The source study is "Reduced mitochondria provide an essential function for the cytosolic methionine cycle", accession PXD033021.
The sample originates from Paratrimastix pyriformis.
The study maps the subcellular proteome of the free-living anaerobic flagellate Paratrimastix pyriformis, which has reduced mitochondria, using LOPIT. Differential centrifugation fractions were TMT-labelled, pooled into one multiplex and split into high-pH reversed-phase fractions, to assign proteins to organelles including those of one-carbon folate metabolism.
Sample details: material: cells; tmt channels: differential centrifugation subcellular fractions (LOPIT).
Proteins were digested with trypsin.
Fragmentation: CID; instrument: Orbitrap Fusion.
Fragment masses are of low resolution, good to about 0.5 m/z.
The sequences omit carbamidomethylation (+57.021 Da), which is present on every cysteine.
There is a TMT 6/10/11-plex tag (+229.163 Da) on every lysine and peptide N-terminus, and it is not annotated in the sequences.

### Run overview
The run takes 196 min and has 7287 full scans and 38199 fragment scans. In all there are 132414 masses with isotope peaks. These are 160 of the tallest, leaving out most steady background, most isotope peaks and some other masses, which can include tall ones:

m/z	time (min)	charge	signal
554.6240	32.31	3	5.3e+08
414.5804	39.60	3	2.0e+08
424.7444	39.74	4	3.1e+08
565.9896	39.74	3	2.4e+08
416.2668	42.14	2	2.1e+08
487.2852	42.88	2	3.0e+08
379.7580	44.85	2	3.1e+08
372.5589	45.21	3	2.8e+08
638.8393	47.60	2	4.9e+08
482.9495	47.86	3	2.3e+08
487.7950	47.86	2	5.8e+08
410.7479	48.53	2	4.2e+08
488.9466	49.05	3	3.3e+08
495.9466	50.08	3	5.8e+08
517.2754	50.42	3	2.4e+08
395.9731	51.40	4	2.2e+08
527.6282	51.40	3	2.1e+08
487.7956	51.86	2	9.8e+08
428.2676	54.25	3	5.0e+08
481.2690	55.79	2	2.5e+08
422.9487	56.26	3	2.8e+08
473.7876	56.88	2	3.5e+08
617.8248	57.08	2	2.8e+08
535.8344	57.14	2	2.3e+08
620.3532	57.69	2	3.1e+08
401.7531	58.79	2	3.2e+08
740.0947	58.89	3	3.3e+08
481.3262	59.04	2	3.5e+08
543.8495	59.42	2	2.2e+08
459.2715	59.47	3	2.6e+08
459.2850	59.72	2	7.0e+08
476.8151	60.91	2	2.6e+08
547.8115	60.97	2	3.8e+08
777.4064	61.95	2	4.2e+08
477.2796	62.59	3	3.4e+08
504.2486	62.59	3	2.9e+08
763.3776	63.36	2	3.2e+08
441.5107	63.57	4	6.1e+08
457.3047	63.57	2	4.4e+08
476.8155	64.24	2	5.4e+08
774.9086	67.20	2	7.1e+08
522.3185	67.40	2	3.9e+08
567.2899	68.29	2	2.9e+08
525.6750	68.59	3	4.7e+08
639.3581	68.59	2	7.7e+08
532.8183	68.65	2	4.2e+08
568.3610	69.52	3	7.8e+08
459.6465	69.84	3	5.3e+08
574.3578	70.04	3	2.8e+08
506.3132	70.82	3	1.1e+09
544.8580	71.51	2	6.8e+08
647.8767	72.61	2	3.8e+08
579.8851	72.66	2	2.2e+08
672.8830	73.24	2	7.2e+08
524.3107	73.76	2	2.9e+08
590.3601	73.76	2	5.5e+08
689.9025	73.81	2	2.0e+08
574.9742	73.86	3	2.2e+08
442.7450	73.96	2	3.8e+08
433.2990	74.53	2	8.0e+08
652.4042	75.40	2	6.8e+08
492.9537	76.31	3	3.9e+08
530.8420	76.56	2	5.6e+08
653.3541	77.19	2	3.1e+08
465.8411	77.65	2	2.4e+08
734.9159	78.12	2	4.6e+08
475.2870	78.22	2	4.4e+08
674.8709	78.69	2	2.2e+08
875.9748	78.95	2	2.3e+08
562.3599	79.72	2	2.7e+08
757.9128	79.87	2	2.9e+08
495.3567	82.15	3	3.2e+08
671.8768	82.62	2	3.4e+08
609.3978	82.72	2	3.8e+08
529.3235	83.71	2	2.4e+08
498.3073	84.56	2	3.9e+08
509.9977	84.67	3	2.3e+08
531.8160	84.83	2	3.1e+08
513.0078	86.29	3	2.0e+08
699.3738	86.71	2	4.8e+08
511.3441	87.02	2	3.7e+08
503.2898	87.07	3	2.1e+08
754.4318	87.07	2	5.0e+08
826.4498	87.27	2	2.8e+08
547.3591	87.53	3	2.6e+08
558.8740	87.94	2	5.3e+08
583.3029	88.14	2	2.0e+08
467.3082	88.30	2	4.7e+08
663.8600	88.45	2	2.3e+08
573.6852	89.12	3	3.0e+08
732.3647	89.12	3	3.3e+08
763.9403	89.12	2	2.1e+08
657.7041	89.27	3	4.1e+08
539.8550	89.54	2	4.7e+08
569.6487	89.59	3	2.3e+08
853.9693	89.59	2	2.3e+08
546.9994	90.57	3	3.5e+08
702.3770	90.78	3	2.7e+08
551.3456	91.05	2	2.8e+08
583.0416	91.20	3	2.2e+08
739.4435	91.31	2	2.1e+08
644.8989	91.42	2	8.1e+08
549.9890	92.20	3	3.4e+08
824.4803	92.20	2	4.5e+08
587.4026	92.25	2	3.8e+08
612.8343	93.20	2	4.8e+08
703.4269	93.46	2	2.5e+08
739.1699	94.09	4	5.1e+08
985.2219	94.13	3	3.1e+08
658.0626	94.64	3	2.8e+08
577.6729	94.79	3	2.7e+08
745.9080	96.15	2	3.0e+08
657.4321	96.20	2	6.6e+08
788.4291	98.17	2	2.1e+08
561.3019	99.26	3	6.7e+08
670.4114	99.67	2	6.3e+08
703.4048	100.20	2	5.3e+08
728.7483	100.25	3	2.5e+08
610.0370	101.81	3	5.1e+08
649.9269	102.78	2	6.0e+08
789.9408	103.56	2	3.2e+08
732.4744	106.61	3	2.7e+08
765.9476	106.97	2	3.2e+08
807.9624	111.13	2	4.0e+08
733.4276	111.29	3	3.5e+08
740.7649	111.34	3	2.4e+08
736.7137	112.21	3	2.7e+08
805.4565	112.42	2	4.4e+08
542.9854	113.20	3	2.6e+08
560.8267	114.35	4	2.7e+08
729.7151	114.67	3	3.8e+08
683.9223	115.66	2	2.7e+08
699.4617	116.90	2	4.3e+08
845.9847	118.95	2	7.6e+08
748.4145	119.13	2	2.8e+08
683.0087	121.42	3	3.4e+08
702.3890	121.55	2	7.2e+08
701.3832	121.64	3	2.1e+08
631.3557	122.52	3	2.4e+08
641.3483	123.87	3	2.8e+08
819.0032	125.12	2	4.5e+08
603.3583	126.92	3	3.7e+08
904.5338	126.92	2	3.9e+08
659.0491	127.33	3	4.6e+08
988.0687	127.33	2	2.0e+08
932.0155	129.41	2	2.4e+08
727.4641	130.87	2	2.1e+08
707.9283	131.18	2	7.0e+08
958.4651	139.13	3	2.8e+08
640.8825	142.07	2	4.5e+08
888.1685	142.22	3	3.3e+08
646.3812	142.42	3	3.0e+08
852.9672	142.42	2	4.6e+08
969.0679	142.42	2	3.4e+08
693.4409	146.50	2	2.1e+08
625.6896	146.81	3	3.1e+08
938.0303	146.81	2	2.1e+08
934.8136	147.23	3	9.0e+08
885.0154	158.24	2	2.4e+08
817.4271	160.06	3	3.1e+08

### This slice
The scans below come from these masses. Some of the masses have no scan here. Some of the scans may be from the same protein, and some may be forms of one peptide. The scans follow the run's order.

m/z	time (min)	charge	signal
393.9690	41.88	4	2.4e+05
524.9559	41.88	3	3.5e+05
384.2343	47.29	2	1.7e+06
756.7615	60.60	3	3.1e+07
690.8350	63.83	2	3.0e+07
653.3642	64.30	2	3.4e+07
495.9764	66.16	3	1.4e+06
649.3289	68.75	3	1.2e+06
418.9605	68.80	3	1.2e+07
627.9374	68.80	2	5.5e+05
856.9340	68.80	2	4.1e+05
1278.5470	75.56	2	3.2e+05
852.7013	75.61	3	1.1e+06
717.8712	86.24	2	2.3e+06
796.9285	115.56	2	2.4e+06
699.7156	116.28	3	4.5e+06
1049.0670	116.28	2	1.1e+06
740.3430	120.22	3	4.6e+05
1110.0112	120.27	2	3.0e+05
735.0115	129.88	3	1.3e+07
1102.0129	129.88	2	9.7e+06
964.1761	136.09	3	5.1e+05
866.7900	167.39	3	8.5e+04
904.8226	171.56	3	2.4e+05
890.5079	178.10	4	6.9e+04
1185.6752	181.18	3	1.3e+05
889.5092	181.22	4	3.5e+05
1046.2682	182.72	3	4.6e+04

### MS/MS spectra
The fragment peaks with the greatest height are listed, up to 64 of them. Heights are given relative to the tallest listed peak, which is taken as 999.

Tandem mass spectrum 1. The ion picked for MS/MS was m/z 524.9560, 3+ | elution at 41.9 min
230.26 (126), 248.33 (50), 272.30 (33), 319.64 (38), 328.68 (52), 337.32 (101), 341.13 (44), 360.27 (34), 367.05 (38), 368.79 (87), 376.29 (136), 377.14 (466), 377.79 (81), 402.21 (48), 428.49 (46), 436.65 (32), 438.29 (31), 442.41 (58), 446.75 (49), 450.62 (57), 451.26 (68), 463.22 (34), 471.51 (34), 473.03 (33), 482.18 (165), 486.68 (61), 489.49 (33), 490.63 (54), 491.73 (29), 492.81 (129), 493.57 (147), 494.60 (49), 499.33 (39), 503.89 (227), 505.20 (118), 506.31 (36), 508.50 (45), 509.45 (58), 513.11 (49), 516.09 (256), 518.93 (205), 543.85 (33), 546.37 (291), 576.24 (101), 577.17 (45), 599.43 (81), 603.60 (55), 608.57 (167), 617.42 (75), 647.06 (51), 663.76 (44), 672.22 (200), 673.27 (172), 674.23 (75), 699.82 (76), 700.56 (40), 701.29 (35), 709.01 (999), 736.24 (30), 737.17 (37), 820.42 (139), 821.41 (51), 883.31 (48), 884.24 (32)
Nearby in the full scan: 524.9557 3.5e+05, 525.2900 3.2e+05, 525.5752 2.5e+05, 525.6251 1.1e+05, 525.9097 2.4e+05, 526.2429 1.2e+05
Annotated peaks: 376.29 -> y1; 505.20 -> y2; 576.24 -> y3; 337.32 -> y4^2; 820.42 -> y5; 546.37 -> y7^2; 367.05 -> b1; 482.18 -> b2; 377.14 -> b4^2; 450.62 -> b5^2; 599.43 -> b8^2; 518.93 -> prec-H2O^3; 506.31 -> y2 13C; 577.17 -> y3 13C; 821.41 -> y5 13C
Best hit: HDRDFPAEK
Est. probability: 99%
From: COMM domain-containing protein (PAPYR_409, A0ABQ8UW85)

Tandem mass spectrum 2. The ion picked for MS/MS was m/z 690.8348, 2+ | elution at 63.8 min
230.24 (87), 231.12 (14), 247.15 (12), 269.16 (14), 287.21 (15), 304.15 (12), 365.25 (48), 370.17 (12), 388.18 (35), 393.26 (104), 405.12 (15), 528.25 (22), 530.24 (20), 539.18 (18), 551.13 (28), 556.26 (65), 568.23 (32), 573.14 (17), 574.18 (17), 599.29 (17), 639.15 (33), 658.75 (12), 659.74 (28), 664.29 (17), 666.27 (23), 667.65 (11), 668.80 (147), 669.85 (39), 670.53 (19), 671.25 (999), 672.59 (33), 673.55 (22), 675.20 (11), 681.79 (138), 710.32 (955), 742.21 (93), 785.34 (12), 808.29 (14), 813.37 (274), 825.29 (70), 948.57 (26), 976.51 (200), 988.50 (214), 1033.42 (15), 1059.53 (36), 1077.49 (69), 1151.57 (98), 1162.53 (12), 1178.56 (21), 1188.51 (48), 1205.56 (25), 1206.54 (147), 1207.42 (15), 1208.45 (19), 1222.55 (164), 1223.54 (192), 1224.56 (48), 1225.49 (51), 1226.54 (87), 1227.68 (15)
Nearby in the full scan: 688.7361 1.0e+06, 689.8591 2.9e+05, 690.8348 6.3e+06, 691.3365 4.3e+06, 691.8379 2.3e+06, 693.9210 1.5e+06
Annotated peaks: 568.23 -> y4; 639.15 -> y5; 710.32 -> y6; 825.29 -> y7; 988.50 -> y8; 393.26 -> b1; 556.26 -> b2; 671.25 -> b3; 742.21 -> b4; 813.37 -> b5; 976.51 -> b6; 1077.49 -> b7; 1206.54 -> b8; 388.18 -> y3-NH3; 551.13 -> y4-NH3; 1059.53 -> b7-H2O; 1188.51 -> b8-H2O; 365.25 -> a1; 528.25 -> a2; 948.57 -> a6; 1178.56 -> a8; 681.79 -> prec-H2O^2; 1207.42 -> b8 13C
Best hit: YYDAAYTER
Est. probability: 99%
From: Dipeptidyl aminopeptidase B (PAPYR_5203, A0ABQ8UI67)

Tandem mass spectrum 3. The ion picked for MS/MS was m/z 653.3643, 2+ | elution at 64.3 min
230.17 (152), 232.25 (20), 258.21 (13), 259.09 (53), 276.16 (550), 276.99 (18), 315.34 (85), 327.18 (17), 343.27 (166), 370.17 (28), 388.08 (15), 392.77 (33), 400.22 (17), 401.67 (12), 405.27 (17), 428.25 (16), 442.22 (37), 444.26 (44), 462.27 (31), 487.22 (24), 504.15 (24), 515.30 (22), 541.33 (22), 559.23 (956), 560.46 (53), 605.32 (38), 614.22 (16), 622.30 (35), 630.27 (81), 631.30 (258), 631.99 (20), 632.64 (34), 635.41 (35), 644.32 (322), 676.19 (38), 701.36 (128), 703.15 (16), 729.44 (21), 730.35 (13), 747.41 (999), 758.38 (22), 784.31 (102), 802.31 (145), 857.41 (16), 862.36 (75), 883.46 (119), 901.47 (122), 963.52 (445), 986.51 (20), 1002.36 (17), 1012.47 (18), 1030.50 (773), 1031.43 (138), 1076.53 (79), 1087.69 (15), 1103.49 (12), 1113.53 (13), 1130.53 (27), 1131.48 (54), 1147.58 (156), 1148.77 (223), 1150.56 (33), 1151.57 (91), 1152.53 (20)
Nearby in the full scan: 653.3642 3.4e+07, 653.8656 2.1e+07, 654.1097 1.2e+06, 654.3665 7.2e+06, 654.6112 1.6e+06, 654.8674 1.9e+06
Annotated peaks: 276.16 -> y2; 504.15 -> y4; 605.32 -> y5; 676.19 -> y6; 747.41 -> y7; 862.36 -> y8; 963.52 -> y9; 343.27 -> b1; 444.26 -> b2; 559.23 -> b3; 630.27 -> b4; 701.36 -> b5; 802.31 -> b6; 901.47 -> b7; 1030.50 -> b8; 1131.48 -> b9; 259.09 -> y2-NH3; 487.22 -> y4-NH3; 729.44 -> y7-H2O; 541.33 -> b3-H2O; 784.31 -> b6-H2O; 883.46 -> b7-H2O; 1012.47 -> b8-H2O; 1113.53 -> b9-H2O; 315.34 -> a1; 644.32 -> prec-H2O^2; 1031.43 -> b8 13C
Best hit: ITDAATVETR
Est. probability: 60%
Lower-ranked matches: LTDAATVETR (prob. 40%)
From: Dipeptidyl aminopeptidase B (PAPYR_5203, A0ABQ8UI67)

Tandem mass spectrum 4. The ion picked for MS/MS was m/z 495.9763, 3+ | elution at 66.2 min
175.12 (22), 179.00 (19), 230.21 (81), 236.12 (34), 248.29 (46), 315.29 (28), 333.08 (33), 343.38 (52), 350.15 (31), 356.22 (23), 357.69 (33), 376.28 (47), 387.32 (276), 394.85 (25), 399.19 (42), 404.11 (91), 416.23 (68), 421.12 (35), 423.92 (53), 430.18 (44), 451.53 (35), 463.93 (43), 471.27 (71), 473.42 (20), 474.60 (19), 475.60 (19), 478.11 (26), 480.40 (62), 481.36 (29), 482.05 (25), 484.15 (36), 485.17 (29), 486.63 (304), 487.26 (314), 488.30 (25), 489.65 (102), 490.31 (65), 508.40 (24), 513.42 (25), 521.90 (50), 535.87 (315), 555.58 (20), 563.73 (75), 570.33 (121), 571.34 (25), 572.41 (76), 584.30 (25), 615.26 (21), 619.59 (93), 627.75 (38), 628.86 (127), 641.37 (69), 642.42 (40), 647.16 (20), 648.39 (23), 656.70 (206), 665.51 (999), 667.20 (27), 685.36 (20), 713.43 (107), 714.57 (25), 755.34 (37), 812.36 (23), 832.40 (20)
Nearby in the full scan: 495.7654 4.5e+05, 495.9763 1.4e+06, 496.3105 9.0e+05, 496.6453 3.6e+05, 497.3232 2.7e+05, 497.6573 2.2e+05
Annotated peaks: 175.12 -> y1; 416.23 -> y4; 387.32 -> y5^2; 508.40 -> y7^2; 572.41 -> y8^2; 343.38 -> b1; 471.27 -> b2; 713.43 -> b4; 535.87 -> b5^2; 656.70 -> b8^2; 315.29 -> a1; 714.57 -> b4 13C
Best hit: LQLEKPSGR
Est. probability: 99%
From: COMM domain-containing protein (PAPYR_409, A0ABQ8UW85)

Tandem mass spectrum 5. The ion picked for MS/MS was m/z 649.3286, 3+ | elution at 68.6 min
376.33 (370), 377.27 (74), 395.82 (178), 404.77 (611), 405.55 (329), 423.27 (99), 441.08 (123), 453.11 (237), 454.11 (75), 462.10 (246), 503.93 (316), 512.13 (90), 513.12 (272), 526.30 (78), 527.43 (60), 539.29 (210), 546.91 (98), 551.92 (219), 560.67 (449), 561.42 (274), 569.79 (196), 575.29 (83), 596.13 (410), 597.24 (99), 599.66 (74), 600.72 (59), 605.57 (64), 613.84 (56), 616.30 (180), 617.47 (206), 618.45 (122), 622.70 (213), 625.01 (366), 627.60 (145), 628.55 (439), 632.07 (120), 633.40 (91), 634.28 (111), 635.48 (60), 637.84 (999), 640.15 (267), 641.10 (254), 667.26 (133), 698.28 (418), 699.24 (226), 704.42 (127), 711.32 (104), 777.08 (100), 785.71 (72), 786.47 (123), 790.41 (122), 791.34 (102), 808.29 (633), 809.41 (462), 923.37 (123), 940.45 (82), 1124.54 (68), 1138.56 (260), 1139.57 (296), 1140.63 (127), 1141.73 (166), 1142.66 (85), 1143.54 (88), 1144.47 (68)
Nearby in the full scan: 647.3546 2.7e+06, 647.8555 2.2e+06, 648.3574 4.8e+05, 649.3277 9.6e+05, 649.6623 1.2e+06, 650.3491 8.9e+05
Annotated peaks: 376.33 -> y1; 539.29 -> y2; 596.13 -> y3; 711.32 -> y4; 808.29 -> y5; 404.77 -> y5^2; 625.01 -> y9^2; 698.28 -> b4; 923.37 -> b6; 1138.56 -> b8; 569.79 -> b8^2; 785.71 -> b12^2; 790.41 -> y5-H2O; 560.67 -> b8-H2O^2; 462.10 -> b6^2 or y6^2; 512.13 -> y7^2 or a2; 377.27 -> y1 13C; 699.24 -> b4 13C
Best hit: YM(ox)GTPQTNPDGYK
Est. probability: 99%
From: Dipeptidyl aminopeptidase B (PAPYR_5203, A0ABQ8UI67)

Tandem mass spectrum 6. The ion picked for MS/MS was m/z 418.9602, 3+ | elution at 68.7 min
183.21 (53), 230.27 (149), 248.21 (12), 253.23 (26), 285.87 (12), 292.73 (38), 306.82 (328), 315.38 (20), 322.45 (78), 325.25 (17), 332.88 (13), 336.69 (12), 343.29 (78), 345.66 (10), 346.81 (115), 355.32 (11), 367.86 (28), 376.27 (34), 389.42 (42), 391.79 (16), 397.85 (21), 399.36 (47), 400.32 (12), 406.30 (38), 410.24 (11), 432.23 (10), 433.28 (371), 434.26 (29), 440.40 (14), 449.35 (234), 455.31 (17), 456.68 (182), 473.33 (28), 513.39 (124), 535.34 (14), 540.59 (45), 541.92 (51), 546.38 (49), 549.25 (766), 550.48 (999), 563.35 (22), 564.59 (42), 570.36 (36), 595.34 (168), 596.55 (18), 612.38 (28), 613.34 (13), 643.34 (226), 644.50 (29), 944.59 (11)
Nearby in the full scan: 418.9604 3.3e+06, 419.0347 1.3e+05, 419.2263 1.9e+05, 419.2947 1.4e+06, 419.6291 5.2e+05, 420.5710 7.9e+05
Annotated peaks: 376.27 -> y1; 433.28 -> y2; 546.38 -> y3; 643.34 -> y4; 322.45 -> y4^2; 456.68 -> y6^2; 343.29 -> b1; 612.38 -> b3; 306.82 -> b3^2; 595.34 -> b3-NH3; 434.26 -> y2 13C; 613.34 -> b3 13C; 644.50 -> y4 13C
Best hit: IIRPIGK
Est. probability: 90%
Lower-ranked matches: LIRPLGK (prob. 5%)
From: Mitogen-activated protein kinase (PAPYR_4431, A0ABQ8UNS7)

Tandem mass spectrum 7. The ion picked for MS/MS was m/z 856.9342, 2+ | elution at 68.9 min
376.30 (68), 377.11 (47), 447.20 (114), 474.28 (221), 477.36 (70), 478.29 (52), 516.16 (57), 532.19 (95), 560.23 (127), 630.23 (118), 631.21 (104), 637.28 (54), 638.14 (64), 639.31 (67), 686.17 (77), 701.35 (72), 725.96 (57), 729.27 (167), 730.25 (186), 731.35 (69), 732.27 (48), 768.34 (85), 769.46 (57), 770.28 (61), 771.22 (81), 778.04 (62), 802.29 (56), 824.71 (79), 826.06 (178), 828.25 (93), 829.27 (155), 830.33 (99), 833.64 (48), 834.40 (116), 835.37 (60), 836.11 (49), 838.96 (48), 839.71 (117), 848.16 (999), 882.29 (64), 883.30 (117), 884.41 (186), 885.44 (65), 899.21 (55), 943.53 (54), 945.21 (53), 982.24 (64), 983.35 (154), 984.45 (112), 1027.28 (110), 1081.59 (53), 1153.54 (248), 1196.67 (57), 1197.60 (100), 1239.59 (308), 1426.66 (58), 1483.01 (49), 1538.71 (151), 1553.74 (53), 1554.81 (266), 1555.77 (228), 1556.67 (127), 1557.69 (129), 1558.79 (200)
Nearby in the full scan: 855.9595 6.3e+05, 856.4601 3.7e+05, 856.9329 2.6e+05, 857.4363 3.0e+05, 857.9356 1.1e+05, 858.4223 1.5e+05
Annotated peaks: 474.28 -> y4; 1153.54 -> y10; 1426.66 -> y12; 447.20 -> b2; 560.23 -> b3; 1239.59 -> b9; 1538.71 -> b12; 639.31 -> b4-H2O; 532.19 -> a3; 848.16 -> prec-H2O^2
Best hit: GCLPNQQPDLADR
Est. probability: 85%
From: EF-hand domain-containing protein (PAPYR_5839, A0ABQ8UKG3)

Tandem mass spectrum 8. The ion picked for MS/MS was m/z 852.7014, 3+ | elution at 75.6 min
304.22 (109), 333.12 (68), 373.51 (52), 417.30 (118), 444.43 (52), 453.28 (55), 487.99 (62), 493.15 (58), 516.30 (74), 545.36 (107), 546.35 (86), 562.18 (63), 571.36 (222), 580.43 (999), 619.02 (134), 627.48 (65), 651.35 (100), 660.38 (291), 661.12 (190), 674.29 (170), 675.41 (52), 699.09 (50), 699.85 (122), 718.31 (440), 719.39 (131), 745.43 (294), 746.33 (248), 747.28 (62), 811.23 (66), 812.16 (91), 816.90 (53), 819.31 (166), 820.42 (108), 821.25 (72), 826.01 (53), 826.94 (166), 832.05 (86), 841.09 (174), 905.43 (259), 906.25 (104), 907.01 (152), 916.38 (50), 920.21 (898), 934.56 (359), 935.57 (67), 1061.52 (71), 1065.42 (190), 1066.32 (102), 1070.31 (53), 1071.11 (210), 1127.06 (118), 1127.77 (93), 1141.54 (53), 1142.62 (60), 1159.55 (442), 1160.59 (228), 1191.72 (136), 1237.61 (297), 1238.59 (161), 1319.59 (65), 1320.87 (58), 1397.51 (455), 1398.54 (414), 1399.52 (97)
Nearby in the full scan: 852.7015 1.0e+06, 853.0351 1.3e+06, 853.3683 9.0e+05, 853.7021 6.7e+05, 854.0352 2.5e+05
Annotated peaks: 304.22 -> y2; 417.30 -> y3; 718.31 -> y6; 819.31 -> y7; 934.56 -> y8; 1159.55 -> y10; 580.43 -> y10^2; 1319.59 -> y11; 660.38 -> y11^2; 545.36 -> b3; 674.29 -> b4; 745.43 -> b5; 905.43 -> b6; 1065.42 -> b7; 1237.61 -> b9; 1397.51 -> b10; 812.16 -> b12^2; 920.21 -> b14^2; 1070.31 -> b17^2; 1127.06 -> b18^2; 1191.72 -> b19^2; 916.38 -> y8-H2O; 1141.54 -> y10-H2O; 571.36 -> y10-H2O^2; 651.35 -> y11-H2O^2; 1061.52 -> b17-H2O^2; 675.41 -> b4 13C; 719.39 -> y6 13C; 820.42 -> y7 13C; 935.57 -> y8 13C; 1066.32 -> b7 13C; 1160.59 -> y10 13C; 1238.59 -> b9 13C; 1398.54 -> b10 13C
Best hit: TLTEACCGDCPQDTGDEIER
Est. probability: 99%
From: RNA ligase (PAPYR_6741, A0ABQ8UEM1)

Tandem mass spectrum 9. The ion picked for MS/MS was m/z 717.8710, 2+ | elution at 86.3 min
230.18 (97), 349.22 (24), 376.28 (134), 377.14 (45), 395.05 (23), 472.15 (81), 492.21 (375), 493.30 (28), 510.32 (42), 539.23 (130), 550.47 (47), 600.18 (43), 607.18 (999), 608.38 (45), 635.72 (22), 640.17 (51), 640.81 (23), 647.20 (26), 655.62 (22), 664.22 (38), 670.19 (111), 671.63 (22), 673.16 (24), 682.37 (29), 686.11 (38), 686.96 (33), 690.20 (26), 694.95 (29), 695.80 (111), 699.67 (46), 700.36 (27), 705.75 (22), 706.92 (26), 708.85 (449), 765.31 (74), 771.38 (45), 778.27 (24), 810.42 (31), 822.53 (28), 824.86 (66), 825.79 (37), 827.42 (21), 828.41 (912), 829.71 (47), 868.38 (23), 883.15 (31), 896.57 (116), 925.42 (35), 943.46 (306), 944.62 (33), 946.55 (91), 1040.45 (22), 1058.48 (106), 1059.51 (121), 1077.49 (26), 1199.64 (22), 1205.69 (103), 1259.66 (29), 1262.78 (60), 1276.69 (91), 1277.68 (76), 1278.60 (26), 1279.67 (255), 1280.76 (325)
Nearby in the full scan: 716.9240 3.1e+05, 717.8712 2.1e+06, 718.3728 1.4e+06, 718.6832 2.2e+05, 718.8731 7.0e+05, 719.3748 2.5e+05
Annotated peaks: 376.28 -> y1; 539.23 -> y2; 670.19 -> y3; 771.38 -> y4; 828.41 -> y5; 943.46 -> y6; 472.15 -> y6^2; 1058.48 -> y7; 492.21 -> b2; 607.18 -> b3; 664.22 -> b4; 765.31 -> b5; 896.57 -> b6; 1059.51 -> b7; 810.42 -> y5-H2O; 925.42 -> y6-H2O; 1040.45 -> y7-H2O; 349.22 -> a1; 868.38 -> a6; 708.85 -> prec-H2O^2; 493.30 -> b2 13C; 608.38 -> b3 13C; 944.62 -> y6 13C
Best hit: FDDGTMYK
Est. probability: 99%
From: RNA ligase (PAPYR_6741, A0ABQ8UEM1)

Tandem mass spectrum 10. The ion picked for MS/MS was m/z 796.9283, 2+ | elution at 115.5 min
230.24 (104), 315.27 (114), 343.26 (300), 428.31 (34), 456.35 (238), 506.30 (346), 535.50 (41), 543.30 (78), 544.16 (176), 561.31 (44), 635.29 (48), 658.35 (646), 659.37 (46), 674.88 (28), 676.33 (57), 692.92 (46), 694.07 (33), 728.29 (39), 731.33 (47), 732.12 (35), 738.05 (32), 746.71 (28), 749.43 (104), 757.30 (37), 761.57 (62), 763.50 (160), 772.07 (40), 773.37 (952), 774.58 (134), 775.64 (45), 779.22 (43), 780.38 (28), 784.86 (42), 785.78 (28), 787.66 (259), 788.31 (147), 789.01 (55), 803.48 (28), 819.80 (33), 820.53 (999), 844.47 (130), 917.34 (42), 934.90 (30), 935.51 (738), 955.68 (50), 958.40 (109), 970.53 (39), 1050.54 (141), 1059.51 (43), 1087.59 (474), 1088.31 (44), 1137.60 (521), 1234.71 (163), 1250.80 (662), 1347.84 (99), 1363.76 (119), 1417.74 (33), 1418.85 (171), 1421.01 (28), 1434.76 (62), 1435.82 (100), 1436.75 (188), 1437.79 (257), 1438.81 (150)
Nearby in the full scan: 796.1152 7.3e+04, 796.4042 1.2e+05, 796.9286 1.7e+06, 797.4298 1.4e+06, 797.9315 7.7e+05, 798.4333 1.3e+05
Annotated peaks: 506.30 -> y4; 635.29 -> y5; 749.43 -> y6; 820.53 -> y7; 935.51 -> y8; 1050.54 -> y9; 1137.60 -> y10; 1250.80 -> y11; 343.26 -> b1; 456.35 -> b2; 543.30 -> b3; 658.35 -> b4; 773.37 -> b5; 844.47 -> b6; 958.40 -> b7; 1087.59 -> b8; 1234.71 -> b9; 1347.84 -> b10; 1418.85 -> b11; 731.33 -> y6-H2O; 803.48 -> y7-NH3; 315.27 -> a1; 428.31 -> a2; 1059.51 -> a8; 659.37 -> b4 13C
Best hit: LLSDDANEFLAR
Est. probability: 99%
From: EF-hand domain-containing protein (PAPYR_5839, A0ABQ8UKG3)

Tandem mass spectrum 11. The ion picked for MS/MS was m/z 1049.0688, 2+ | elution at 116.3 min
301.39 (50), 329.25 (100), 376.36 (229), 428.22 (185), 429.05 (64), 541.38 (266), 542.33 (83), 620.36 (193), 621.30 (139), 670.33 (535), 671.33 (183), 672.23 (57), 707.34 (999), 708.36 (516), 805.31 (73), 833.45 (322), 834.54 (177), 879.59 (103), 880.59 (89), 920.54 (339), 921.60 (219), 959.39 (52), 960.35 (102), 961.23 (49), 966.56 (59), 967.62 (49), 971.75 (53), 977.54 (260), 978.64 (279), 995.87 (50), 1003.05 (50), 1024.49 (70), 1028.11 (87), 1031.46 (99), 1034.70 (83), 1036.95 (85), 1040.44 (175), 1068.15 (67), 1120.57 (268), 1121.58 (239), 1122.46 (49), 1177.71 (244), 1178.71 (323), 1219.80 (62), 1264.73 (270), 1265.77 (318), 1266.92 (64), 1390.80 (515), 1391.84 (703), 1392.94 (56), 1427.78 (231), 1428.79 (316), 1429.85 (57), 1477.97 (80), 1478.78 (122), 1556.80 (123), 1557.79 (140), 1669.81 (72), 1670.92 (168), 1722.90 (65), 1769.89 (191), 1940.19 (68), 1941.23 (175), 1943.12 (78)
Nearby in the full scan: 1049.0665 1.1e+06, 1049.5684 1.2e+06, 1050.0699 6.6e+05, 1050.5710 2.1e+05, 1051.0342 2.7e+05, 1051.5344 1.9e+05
Annotated peaks: 376.36 -> y1; 620.36 -> y3; 707.34 -> y4; 879.59 -> y6; 966.56 -> y7; 1120.57 -> y9; 1177.71 -> y10; 1264.73 -> y11; 1427.78 -> y12; 1669.81 -> y14; 329.25 -> b1; 428.22 -> b2; 541.38 -> b3; 670.33 -> b4; 833.45 -> b5; 920.54 -> b6; 977.54 -> b7; 1390.80 -> b12; 1477.97 -> b13; 959.39 -> b7-H2O; 301.39 -> a1; 1556.80 -> y13 or b14-H2O; 429.05 -> b2 13C; 542.33 -> b3 13C; 671.33 -> b4 13C; 708.36 -> y4 13C; 834.54 -> b5 13C; 921.60 -> b6 13C; 1121.58 -> y9 13C
Best hit: VVLEYSGPGSGDSPFK
Est. probability: 99%
From: Uncharacterized protein (PAPYR_13461, A0ABQ8U3P3)

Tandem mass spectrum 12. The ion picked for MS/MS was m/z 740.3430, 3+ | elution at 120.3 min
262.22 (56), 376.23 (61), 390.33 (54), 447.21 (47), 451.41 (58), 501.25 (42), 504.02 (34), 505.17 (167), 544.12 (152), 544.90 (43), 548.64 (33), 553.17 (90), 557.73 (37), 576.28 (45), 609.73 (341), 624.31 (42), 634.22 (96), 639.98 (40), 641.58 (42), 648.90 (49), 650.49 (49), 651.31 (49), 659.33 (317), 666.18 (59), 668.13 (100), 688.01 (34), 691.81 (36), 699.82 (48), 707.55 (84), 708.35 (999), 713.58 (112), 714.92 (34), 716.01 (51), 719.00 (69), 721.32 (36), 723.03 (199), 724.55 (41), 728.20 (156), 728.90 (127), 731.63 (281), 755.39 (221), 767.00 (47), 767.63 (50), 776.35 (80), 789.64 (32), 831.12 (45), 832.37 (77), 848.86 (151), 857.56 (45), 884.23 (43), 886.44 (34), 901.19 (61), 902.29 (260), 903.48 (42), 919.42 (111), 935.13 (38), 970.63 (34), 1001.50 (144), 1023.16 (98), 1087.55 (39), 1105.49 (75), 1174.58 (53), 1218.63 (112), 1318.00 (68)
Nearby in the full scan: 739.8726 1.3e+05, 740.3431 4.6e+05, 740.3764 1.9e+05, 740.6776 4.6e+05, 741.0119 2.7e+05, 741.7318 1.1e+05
Annotated peaks: 262.22 -> y2; 390.33 -> y3; 505.17 -> y4; 668.13 -> y5; 755.39 -> y6; 902.29 -> y7; 1001.50 -> y8; 557.73 -> y9^2; 634.22 -> b4; 832.37 -> b6; 919.42 -> b7; 1105.49 -> b8; 553.17 -> b8^2; 1218.63 -> b9; 609.73 -> b9^2; 659.33 -> b10^2; 776.35 -> b12^2; 1023.16 -> b16^2; 1087.55 -> b8-H2O; 544.12 -> b8-H2O^2; 848.86 -> b13-H2O^2; 903.48 -> y7 13C
Best hit: SDSDPTSWLVM(ox)SYDQSR
Est. probability: 99%
From: Actin binding protein (PAPYR_10646, A0ABQ8U8B9)

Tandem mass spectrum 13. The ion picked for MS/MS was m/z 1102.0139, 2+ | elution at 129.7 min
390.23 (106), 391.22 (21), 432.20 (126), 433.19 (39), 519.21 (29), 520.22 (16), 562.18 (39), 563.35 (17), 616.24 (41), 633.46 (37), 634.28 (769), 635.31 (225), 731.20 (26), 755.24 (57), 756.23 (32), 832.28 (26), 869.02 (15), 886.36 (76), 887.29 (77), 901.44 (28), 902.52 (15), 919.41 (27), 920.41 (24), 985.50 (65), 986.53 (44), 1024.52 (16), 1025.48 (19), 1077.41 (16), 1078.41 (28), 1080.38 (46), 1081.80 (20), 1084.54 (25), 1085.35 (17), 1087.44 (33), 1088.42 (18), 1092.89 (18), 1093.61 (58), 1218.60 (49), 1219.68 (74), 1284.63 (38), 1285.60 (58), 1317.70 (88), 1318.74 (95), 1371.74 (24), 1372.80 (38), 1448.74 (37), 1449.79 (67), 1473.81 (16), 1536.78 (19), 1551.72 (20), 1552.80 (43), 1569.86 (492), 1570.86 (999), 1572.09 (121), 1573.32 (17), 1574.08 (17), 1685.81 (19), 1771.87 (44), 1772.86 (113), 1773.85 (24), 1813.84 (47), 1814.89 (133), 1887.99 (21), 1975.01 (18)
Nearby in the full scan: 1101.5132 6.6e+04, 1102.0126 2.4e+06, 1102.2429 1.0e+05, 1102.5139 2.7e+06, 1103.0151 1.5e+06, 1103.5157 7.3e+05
Against scan 12, this peptide measures about 15.99 Da lighter. The peaks in common include scan 12's b4, b6, b7, b9, y3 and y6. Shifted by that mass: scan 12's y7 to 886.36, y8 to 985.50.
Annotated peaks: 390.23 -> y3; 755.24 -> y6; 886.36 -> y7; 985.50 -> y8; 1284.63 -> y10; 1371.74 -> y11; 1569.86 -> y13; 1771.87 -> y15; 432.20 -> b2; 519.21 -> b3; 634.28 -> b4; 832.28 -> b6; 919.41 -> b7; 1218.60 -> b9; 1317.70 -> b10; 1448.74 -> b11; 1813.84 -> b14; 1080.38 -> y9-H2O; 1551.72 -> y13-H2O; 1552.80 -> y13-NH3; 616.24 -> b4-H2O; 901.44 -> b7-H2O; 1087.44 -> b8-H2O; 391.22 -> y3 13C; 433.19 -> b2 13C; 635.31 -> b4 13C; 756.23 -> y6 13C; 902.52 -> b7-H2O 13C; 986.53 -> y8 13C; 1088.42 -> b8-H2O 13C
Best hit: SDSDPTSWLVMSYDQSR
Est. probability: 99%
From: Actin binding protein (PAPYR_10646, A0ABQ8U8B9)

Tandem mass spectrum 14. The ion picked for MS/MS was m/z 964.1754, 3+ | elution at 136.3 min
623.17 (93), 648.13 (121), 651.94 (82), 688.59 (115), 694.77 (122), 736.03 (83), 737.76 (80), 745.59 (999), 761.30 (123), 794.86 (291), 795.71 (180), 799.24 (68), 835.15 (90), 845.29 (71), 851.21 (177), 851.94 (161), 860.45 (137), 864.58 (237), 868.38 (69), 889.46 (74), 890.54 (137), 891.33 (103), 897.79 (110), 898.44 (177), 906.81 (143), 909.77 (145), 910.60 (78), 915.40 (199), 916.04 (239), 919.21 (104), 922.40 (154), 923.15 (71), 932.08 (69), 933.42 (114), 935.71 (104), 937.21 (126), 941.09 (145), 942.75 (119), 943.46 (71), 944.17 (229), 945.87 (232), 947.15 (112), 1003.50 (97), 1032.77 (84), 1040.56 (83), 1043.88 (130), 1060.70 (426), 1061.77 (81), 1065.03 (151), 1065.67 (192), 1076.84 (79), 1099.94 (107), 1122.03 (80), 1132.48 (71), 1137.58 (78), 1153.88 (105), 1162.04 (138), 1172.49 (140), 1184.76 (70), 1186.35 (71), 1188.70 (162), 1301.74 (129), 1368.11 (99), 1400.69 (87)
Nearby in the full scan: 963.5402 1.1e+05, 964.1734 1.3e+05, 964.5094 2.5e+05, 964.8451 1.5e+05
Annotated peaks: 761.30 -> y7; 890.54 -> y8; 1003.50 -> y9; 1060.70 -> y10; 1188.70 -> y11; 1301.74 -> y12; 1400.69 -> y13; 1132.48 -> b6; 745.59 -> b9^2; 851.94 -> b11^2; 944.17 -> b13^2; 1065.03 -> b15^2; 1122.03 -> b16^2; 1186.35 -> b17^2; 1061.77 -> y10 13C
Best hit: AEKEESLEDVLQGLELEETGGR with an M+1 precursor
Est. probability: 99%
From: RNA ligase (PAPYR_6741, A0ABQ8UEM1)

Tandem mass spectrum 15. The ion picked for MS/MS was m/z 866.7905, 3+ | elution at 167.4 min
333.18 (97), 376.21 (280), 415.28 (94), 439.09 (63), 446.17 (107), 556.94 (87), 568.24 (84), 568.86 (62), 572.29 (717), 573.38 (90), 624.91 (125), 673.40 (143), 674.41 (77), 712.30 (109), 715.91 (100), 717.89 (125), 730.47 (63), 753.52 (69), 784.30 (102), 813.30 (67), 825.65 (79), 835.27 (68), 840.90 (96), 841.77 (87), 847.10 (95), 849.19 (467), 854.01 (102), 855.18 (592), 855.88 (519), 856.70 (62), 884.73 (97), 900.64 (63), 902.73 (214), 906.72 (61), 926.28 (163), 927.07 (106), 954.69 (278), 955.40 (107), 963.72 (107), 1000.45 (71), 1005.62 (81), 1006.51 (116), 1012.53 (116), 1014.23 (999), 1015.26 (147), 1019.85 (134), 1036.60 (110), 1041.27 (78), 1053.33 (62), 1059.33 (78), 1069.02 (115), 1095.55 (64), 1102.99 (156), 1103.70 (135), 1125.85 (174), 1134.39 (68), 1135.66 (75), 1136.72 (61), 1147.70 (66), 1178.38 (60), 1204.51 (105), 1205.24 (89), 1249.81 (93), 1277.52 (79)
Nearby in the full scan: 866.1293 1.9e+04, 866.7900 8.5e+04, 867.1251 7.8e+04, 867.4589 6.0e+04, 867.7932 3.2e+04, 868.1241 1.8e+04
Annotated peaks: 376.21 -> y1; 572.29 -> y3; 673.40 -> y4; 730.47 -> y5; 955.40 -> y15^2; 1036.60 -> b7; 1135.66 -> b8; 624.91 -> b9^2; 717.89 -> b10^2; 840.90 -> b12^2; 884.73 -> b13^2; 963.72 -> b15^2; 1014.23 -> b16^2; 900.64 -> y7-H2O; 784.30 -> b5-H2O; 1102.99 -> b18-H2O^2; 573.38 -> y3 13C; 674.41 -> y4 13C; 1136.72 -> b8 13C
Best hit: N(deam)QESIAYVLWDMSTGTPVK
Est. probability: 60%
Lower-ranked matches: NQ(deam)ESIAYVLWDMSTGTPVK (prob. 25%)
From: Dipeptidyl aminopeptidase B (PAPYR_5203, A0ABQ8UI67)

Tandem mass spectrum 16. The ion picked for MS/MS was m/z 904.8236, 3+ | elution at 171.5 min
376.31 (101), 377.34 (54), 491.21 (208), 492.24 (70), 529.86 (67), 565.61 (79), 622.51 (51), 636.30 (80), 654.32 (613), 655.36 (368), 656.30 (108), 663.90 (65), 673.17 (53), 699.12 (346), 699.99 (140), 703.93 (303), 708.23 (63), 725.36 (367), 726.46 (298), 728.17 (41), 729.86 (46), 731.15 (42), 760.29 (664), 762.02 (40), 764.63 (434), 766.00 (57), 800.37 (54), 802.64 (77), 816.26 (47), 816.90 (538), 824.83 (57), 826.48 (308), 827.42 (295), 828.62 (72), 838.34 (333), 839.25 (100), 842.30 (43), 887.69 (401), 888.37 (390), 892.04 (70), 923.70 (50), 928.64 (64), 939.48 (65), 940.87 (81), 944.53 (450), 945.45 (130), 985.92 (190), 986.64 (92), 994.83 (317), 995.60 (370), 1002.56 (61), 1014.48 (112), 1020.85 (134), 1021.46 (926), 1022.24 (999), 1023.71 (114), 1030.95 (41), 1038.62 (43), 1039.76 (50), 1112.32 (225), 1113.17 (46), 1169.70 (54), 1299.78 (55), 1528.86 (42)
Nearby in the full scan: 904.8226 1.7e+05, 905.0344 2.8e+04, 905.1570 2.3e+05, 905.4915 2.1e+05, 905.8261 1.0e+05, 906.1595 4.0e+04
Annotated peaks: 376.31 -> y1; 491.21 -> y2; 654.32 -> y3; 725.36 -> y4; 826.48 -> y5; 939.48 -> y6; 1038.62 -> y7; 892.04 -> y15^2; 731.15 -> b5; 764.63 -> b14^2; 838.34 -> b15^2; 887.69 -> b16^2; 994.83 -> b18^2; 636.30 -> y3-H2O; 699.12 -> b13-H2O^2; 985.92 -> b18-H2O^2 or b18-NH3^2; 492.24 -> y2 13C
Best hit: DGEAEAQAGALTAIFVLTAYDK
Est. probability: 90%
From: Uncharacterized protein (PAPYR_5847, A0ABQ8UGS9)

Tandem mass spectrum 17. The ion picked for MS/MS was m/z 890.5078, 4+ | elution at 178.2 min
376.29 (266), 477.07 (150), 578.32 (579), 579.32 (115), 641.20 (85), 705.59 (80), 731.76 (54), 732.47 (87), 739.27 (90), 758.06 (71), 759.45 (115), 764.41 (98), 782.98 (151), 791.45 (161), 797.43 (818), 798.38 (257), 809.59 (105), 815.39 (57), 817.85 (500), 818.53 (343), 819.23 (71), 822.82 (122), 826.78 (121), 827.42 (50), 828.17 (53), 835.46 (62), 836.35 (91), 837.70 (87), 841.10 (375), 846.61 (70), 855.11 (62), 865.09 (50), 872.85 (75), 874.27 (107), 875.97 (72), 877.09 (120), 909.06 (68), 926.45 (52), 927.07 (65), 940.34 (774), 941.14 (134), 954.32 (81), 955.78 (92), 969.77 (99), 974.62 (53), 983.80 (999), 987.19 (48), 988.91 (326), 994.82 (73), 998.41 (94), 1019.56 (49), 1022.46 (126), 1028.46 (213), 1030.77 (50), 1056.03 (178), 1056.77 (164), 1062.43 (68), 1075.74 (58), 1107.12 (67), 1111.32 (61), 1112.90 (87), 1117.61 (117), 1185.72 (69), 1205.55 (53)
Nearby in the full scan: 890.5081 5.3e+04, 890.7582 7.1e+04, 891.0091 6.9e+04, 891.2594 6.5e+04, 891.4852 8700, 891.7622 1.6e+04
Annotated peaks: 376.29 -> y1; 477.07 -> y2; 578.32 -> y3; 764.41 -> y5; 835.46 -> y6; 1019.56 -> y8; 797.43 -> y13^2; 841.10 -> y14^2; 954.32 -> y16^2; 641.20 -> b5; 826.78 -> b16^2; 940.34 -> b18^2; 983.80 -> b19^2; 1111.32 -> b22^2; 817.85 -> b16-H2O^2; 974.62 -> b19-H2O^2; 579.32 -> y3 13C
Best hit: AGSPVPVLTGSLTATALLSPSAEW(kyn)AIASVTTK
Est. probability: 35%
From: Dipeptidyl aminopeptidase B (PAPYR_5203, A0ABQ8UI67), if the peptide is right

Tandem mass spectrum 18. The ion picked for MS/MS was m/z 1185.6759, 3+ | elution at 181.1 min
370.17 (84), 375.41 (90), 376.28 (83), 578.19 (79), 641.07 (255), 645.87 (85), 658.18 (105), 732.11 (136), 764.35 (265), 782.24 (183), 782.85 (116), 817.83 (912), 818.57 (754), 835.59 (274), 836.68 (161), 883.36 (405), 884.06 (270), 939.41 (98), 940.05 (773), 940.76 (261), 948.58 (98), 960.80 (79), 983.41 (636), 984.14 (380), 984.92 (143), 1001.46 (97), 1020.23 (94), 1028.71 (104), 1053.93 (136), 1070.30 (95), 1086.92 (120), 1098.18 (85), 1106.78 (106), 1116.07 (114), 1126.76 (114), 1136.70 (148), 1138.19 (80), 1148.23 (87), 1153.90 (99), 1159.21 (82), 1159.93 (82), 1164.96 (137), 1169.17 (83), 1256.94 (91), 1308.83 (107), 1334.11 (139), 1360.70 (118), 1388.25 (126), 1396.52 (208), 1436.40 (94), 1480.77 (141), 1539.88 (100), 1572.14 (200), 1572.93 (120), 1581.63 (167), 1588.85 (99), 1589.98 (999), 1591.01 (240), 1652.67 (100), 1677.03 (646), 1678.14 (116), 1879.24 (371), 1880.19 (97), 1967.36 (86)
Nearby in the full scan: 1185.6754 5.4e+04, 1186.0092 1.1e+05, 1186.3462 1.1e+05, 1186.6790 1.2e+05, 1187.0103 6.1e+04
Annotated peaks: 578.19 -> y3; 764.35 -> y5; 835.59 -> y6; 948.58 -> y7; 1589.98 -> y13; 1677.03 -> y14; 1308.83 -> b12; 1480.77 -> b14; 883.36 -> b17^2; 1879.24 -> b18; 940.05 -> b18^2; 983.41 -> b19^2; 1360.70 -> b26^2; 1396.52 -> b27^2; 1539.88 -> b30^2; 817.83 -> b16-H2O^2; 1581.63 -> b31-H2O^2 or b15; 836.68 -> y6 13C; 1591.01 -> y13 13C; 1678.14 -> y14 13C; 1880.19 -> b18 13C
Best hit: AGSPVPVLTGSLTATALLSPSAEWAIASVTTK
Est. probability: 90%
From: Dipeptidyl aminopeptidase B (PAPYR_5203, A0ABQ8UI67)

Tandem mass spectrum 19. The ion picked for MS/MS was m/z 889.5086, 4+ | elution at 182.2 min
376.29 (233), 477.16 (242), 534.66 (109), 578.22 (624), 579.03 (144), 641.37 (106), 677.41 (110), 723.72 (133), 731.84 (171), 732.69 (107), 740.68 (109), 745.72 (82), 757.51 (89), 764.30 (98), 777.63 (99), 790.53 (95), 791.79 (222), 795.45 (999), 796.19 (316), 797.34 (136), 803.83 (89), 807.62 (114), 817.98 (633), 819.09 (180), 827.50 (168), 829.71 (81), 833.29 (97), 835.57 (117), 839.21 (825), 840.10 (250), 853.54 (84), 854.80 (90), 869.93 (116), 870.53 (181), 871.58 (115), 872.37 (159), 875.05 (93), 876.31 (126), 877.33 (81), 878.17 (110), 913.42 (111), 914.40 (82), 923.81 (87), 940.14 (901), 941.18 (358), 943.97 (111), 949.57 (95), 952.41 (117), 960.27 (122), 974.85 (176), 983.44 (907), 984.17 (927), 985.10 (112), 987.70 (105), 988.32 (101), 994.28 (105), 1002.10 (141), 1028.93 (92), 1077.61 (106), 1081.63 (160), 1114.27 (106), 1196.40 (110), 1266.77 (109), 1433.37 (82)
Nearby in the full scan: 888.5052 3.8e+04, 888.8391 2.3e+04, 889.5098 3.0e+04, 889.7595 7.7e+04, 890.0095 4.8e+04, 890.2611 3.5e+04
Same neutral mass as scan 18, at another charge. Shared peaks include that scan's b18^2, b19^2, y3, y5 and y6.
Annotated peaks: 376.29 -> y1; 477.16 -> y2; 578.22 -> y3; 677.41 -> y4; 764.30 -> y5; 835.57 -> y6; 795.45 -> y13^2; 839.21 -> y14^2; 952.41 -> y16^2; 987.70 -> y17^2; 641.37 -> b5; 940.14 -> b18^2; 983.44 -> b19^2; 817.98 -> b16-H2O^2; 579.03 -> y3 13C
Best hit: AGSPVPVLTGSLTATALLSPSAEWAIASVTTK
Est. probability: 90%
From: Dipeptidyl aminopeptidase B (PAPYR_5203, A0ABQ8UI67)

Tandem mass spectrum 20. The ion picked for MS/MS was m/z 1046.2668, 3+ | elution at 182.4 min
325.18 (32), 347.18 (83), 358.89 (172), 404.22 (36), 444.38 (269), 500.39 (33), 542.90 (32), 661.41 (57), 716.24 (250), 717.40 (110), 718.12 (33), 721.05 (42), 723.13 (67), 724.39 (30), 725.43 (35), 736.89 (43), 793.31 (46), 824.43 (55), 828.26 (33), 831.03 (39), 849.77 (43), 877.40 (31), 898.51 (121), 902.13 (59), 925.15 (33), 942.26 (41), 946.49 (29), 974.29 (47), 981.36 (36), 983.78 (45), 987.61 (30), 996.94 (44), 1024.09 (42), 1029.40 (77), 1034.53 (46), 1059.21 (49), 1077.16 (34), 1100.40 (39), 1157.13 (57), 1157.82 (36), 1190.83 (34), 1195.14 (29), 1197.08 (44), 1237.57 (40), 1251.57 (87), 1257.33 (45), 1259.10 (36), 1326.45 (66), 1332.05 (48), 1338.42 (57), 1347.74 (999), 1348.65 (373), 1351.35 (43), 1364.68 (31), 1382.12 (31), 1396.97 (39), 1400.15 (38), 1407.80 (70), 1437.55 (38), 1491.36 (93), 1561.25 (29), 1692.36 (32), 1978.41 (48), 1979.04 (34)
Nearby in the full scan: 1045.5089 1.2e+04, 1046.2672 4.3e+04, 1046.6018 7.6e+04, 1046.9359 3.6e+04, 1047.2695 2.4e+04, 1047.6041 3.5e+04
Annotated peaks: 716.24 -> y4; 358.89 -> y4^2; 661.41 -> y9^2; 725.43 -> y10^2; 1157.13 -> y18^2; 1347.74 -> y22^2; 898.51 -> y22^3; 444.38 -> b2; 824.43 -> b6; 1034.53 -> b8; 717.40 -> y4 13C
Best hit: VDPPVSPLAINLLEQMLVFDPSKR
Est. probability: 90%
From: Mitogen-activated protein kinase (PAPYR_4431, A0ABQ8UNS7)

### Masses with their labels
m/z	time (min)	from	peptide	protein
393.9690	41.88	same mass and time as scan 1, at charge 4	HDRDFPAEK	COMM domain-containing protein (A0ABQ8UW85)
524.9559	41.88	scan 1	HDRDFPAEK	COMM domain-containing protein (A0ABQ8UW85)
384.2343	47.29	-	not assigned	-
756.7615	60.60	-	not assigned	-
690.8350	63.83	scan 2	YYDAAYTER	Dipeptidyl aminopeptidase B (A0ABQ8UI67)
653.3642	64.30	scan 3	ITDAATVETR (I or L uncertain)	Dipeptidyl aminopeptidase B (A0ABQ8UI67)
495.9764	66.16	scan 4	LQLEKPSGR	COMM domain-containing protein (A0ABQ8UW85)
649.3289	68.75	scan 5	YM(ox)GTPQTNPDGYK	Dipeptidyl aminopeptidase B (A0ABQ8UI67)
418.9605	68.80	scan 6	IIRPIGK	Mitogen-activated protein kinase (A0ABQ8UNS7)
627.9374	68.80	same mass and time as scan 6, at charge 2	IIRPIGK	Mitogen-activated protein kinase (A0ABQ8UNS7)
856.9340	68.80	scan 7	GCLPNQQPDLADR	EF-hand domain-containing protein (A0ABQ8UKG3)
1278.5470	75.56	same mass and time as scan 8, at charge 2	TLTEACCGDCPQDTGDEIER	RNA ligase (A0ABQ8UEM1)
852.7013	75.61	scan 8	TLTEACCGDCPQDTGDEIER	RNA ligase (A0ABQ8UEM1)
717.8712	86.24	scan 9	FDDGTMYK	RNA ligase (A0ABQ8UEM1)
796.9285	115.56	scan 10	LLSDDANEFLAR	EF-hand domain-containing protein (A0ABQ8UKG3)
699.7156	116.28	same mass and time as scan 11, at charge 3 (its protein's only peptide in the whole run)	VVLEYSGPGSGDSPFK	Uncharacterized protein (A0ABQ8U3P3) (rests on one peptide)
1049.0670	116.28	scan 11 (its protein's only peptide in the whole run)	VVLEYSGPGSGDSPFK	Uncharacterized protein (A0ABQ8U3P3) (rests on one peptide)
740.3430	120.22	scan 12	SDSDPTSWLVM(ox)SYDQSR	Actin binding protein (A0ABQ8U8B9)
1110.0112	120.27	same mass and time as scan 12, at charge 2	SDSDPTSWLVM(ox)SYDQSR	Actin binding protein (A0ABQ8U8B9)
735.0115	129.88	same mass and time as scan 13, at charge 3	SDSDPTSWLVMSYDQSR	Actin binding protein (A0ABQ8U8B9)
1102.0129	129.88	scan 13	SDSDPTSWLVMSYDQSR	Actin binding protein (A0ABQ8U8B9)
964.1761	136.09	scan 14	AEKEESLEDVLQGLELEETGGR with an M+1 precursor	RNA ligase (A0ABQ8UEM1)
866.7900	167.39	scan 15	N(deam)QESIAYVLWDMSTGTPVK (site uncertain)	Dipeptidyl aminopeptidase B (A0ABQ8UI67)
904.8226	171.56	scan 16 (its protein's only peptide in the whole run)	DGEAEAQAGALTAIFVLTAYDK	Uncharacterized protein (A0ABQ8UGS9) (rests on one peptide)
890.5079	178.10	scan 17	AGSPVPVLTGSLTATALLSPSAEW(kyn)AIASVTTK (only a guess)	Dipeptidyl aminopeptidase B (A0ABQ8UI67), if the peptide is right
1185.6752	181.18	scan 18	AGSPVPVLTGSLTATALLSPSAEWAIASVTTK	Dipeptidyl aminopeptidase B (A0ABQ8UI67)
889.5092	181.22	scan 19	AGSPVPVLTGSLTATALLSPSAEWAIASVTTK	Dipeptidyl aminopeptidase B (A0ABQ8UI67)
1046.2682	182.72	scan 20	VDPPVSPLAINLLEQMLVFDPSKR	Mitogen-activated protein kinase (A0ABQ8UNS7)

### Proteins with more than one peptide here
- Scans 1 and 4: 2 peptides of COMM domain-containing protein (PAPYR_409, A0ABQ8UW85). These scans cover residues 25-33 and 144-152 of its 190 residues.
- Scans 2, 3, 5, 15, 18 and 19: 5 peptides of Dipeptidyl aminopeptidase B (PAPYR_5203, A0ABQ8UI67). These scans cover residues 222-231, 352-370, 471-502 and 693-714 of its 817 residues. Scan 17 may belong here too.
- Scans 6 and 20: 2 peptides of Mitogen-activated protein kinase (PAPYR_4431, A0ABQ8UNS7). These scans cover residues 20-26 and 275-298 of its 495 residues.
- Scans 7 and 10: 2 peptides of EF-hand domain-containing protein (PAPYR_5839, A0ABQ8UKG3). These scans cover residues 189-200 and 269-281 of its 465 residues.
- Scans 8, 9 and 14: 3 peptides of RNA ligase (PAPYR_6741, A0ABQ8UEM1). These scans cover residues 258-277, 295-302 and 503-524 of its 597 residues.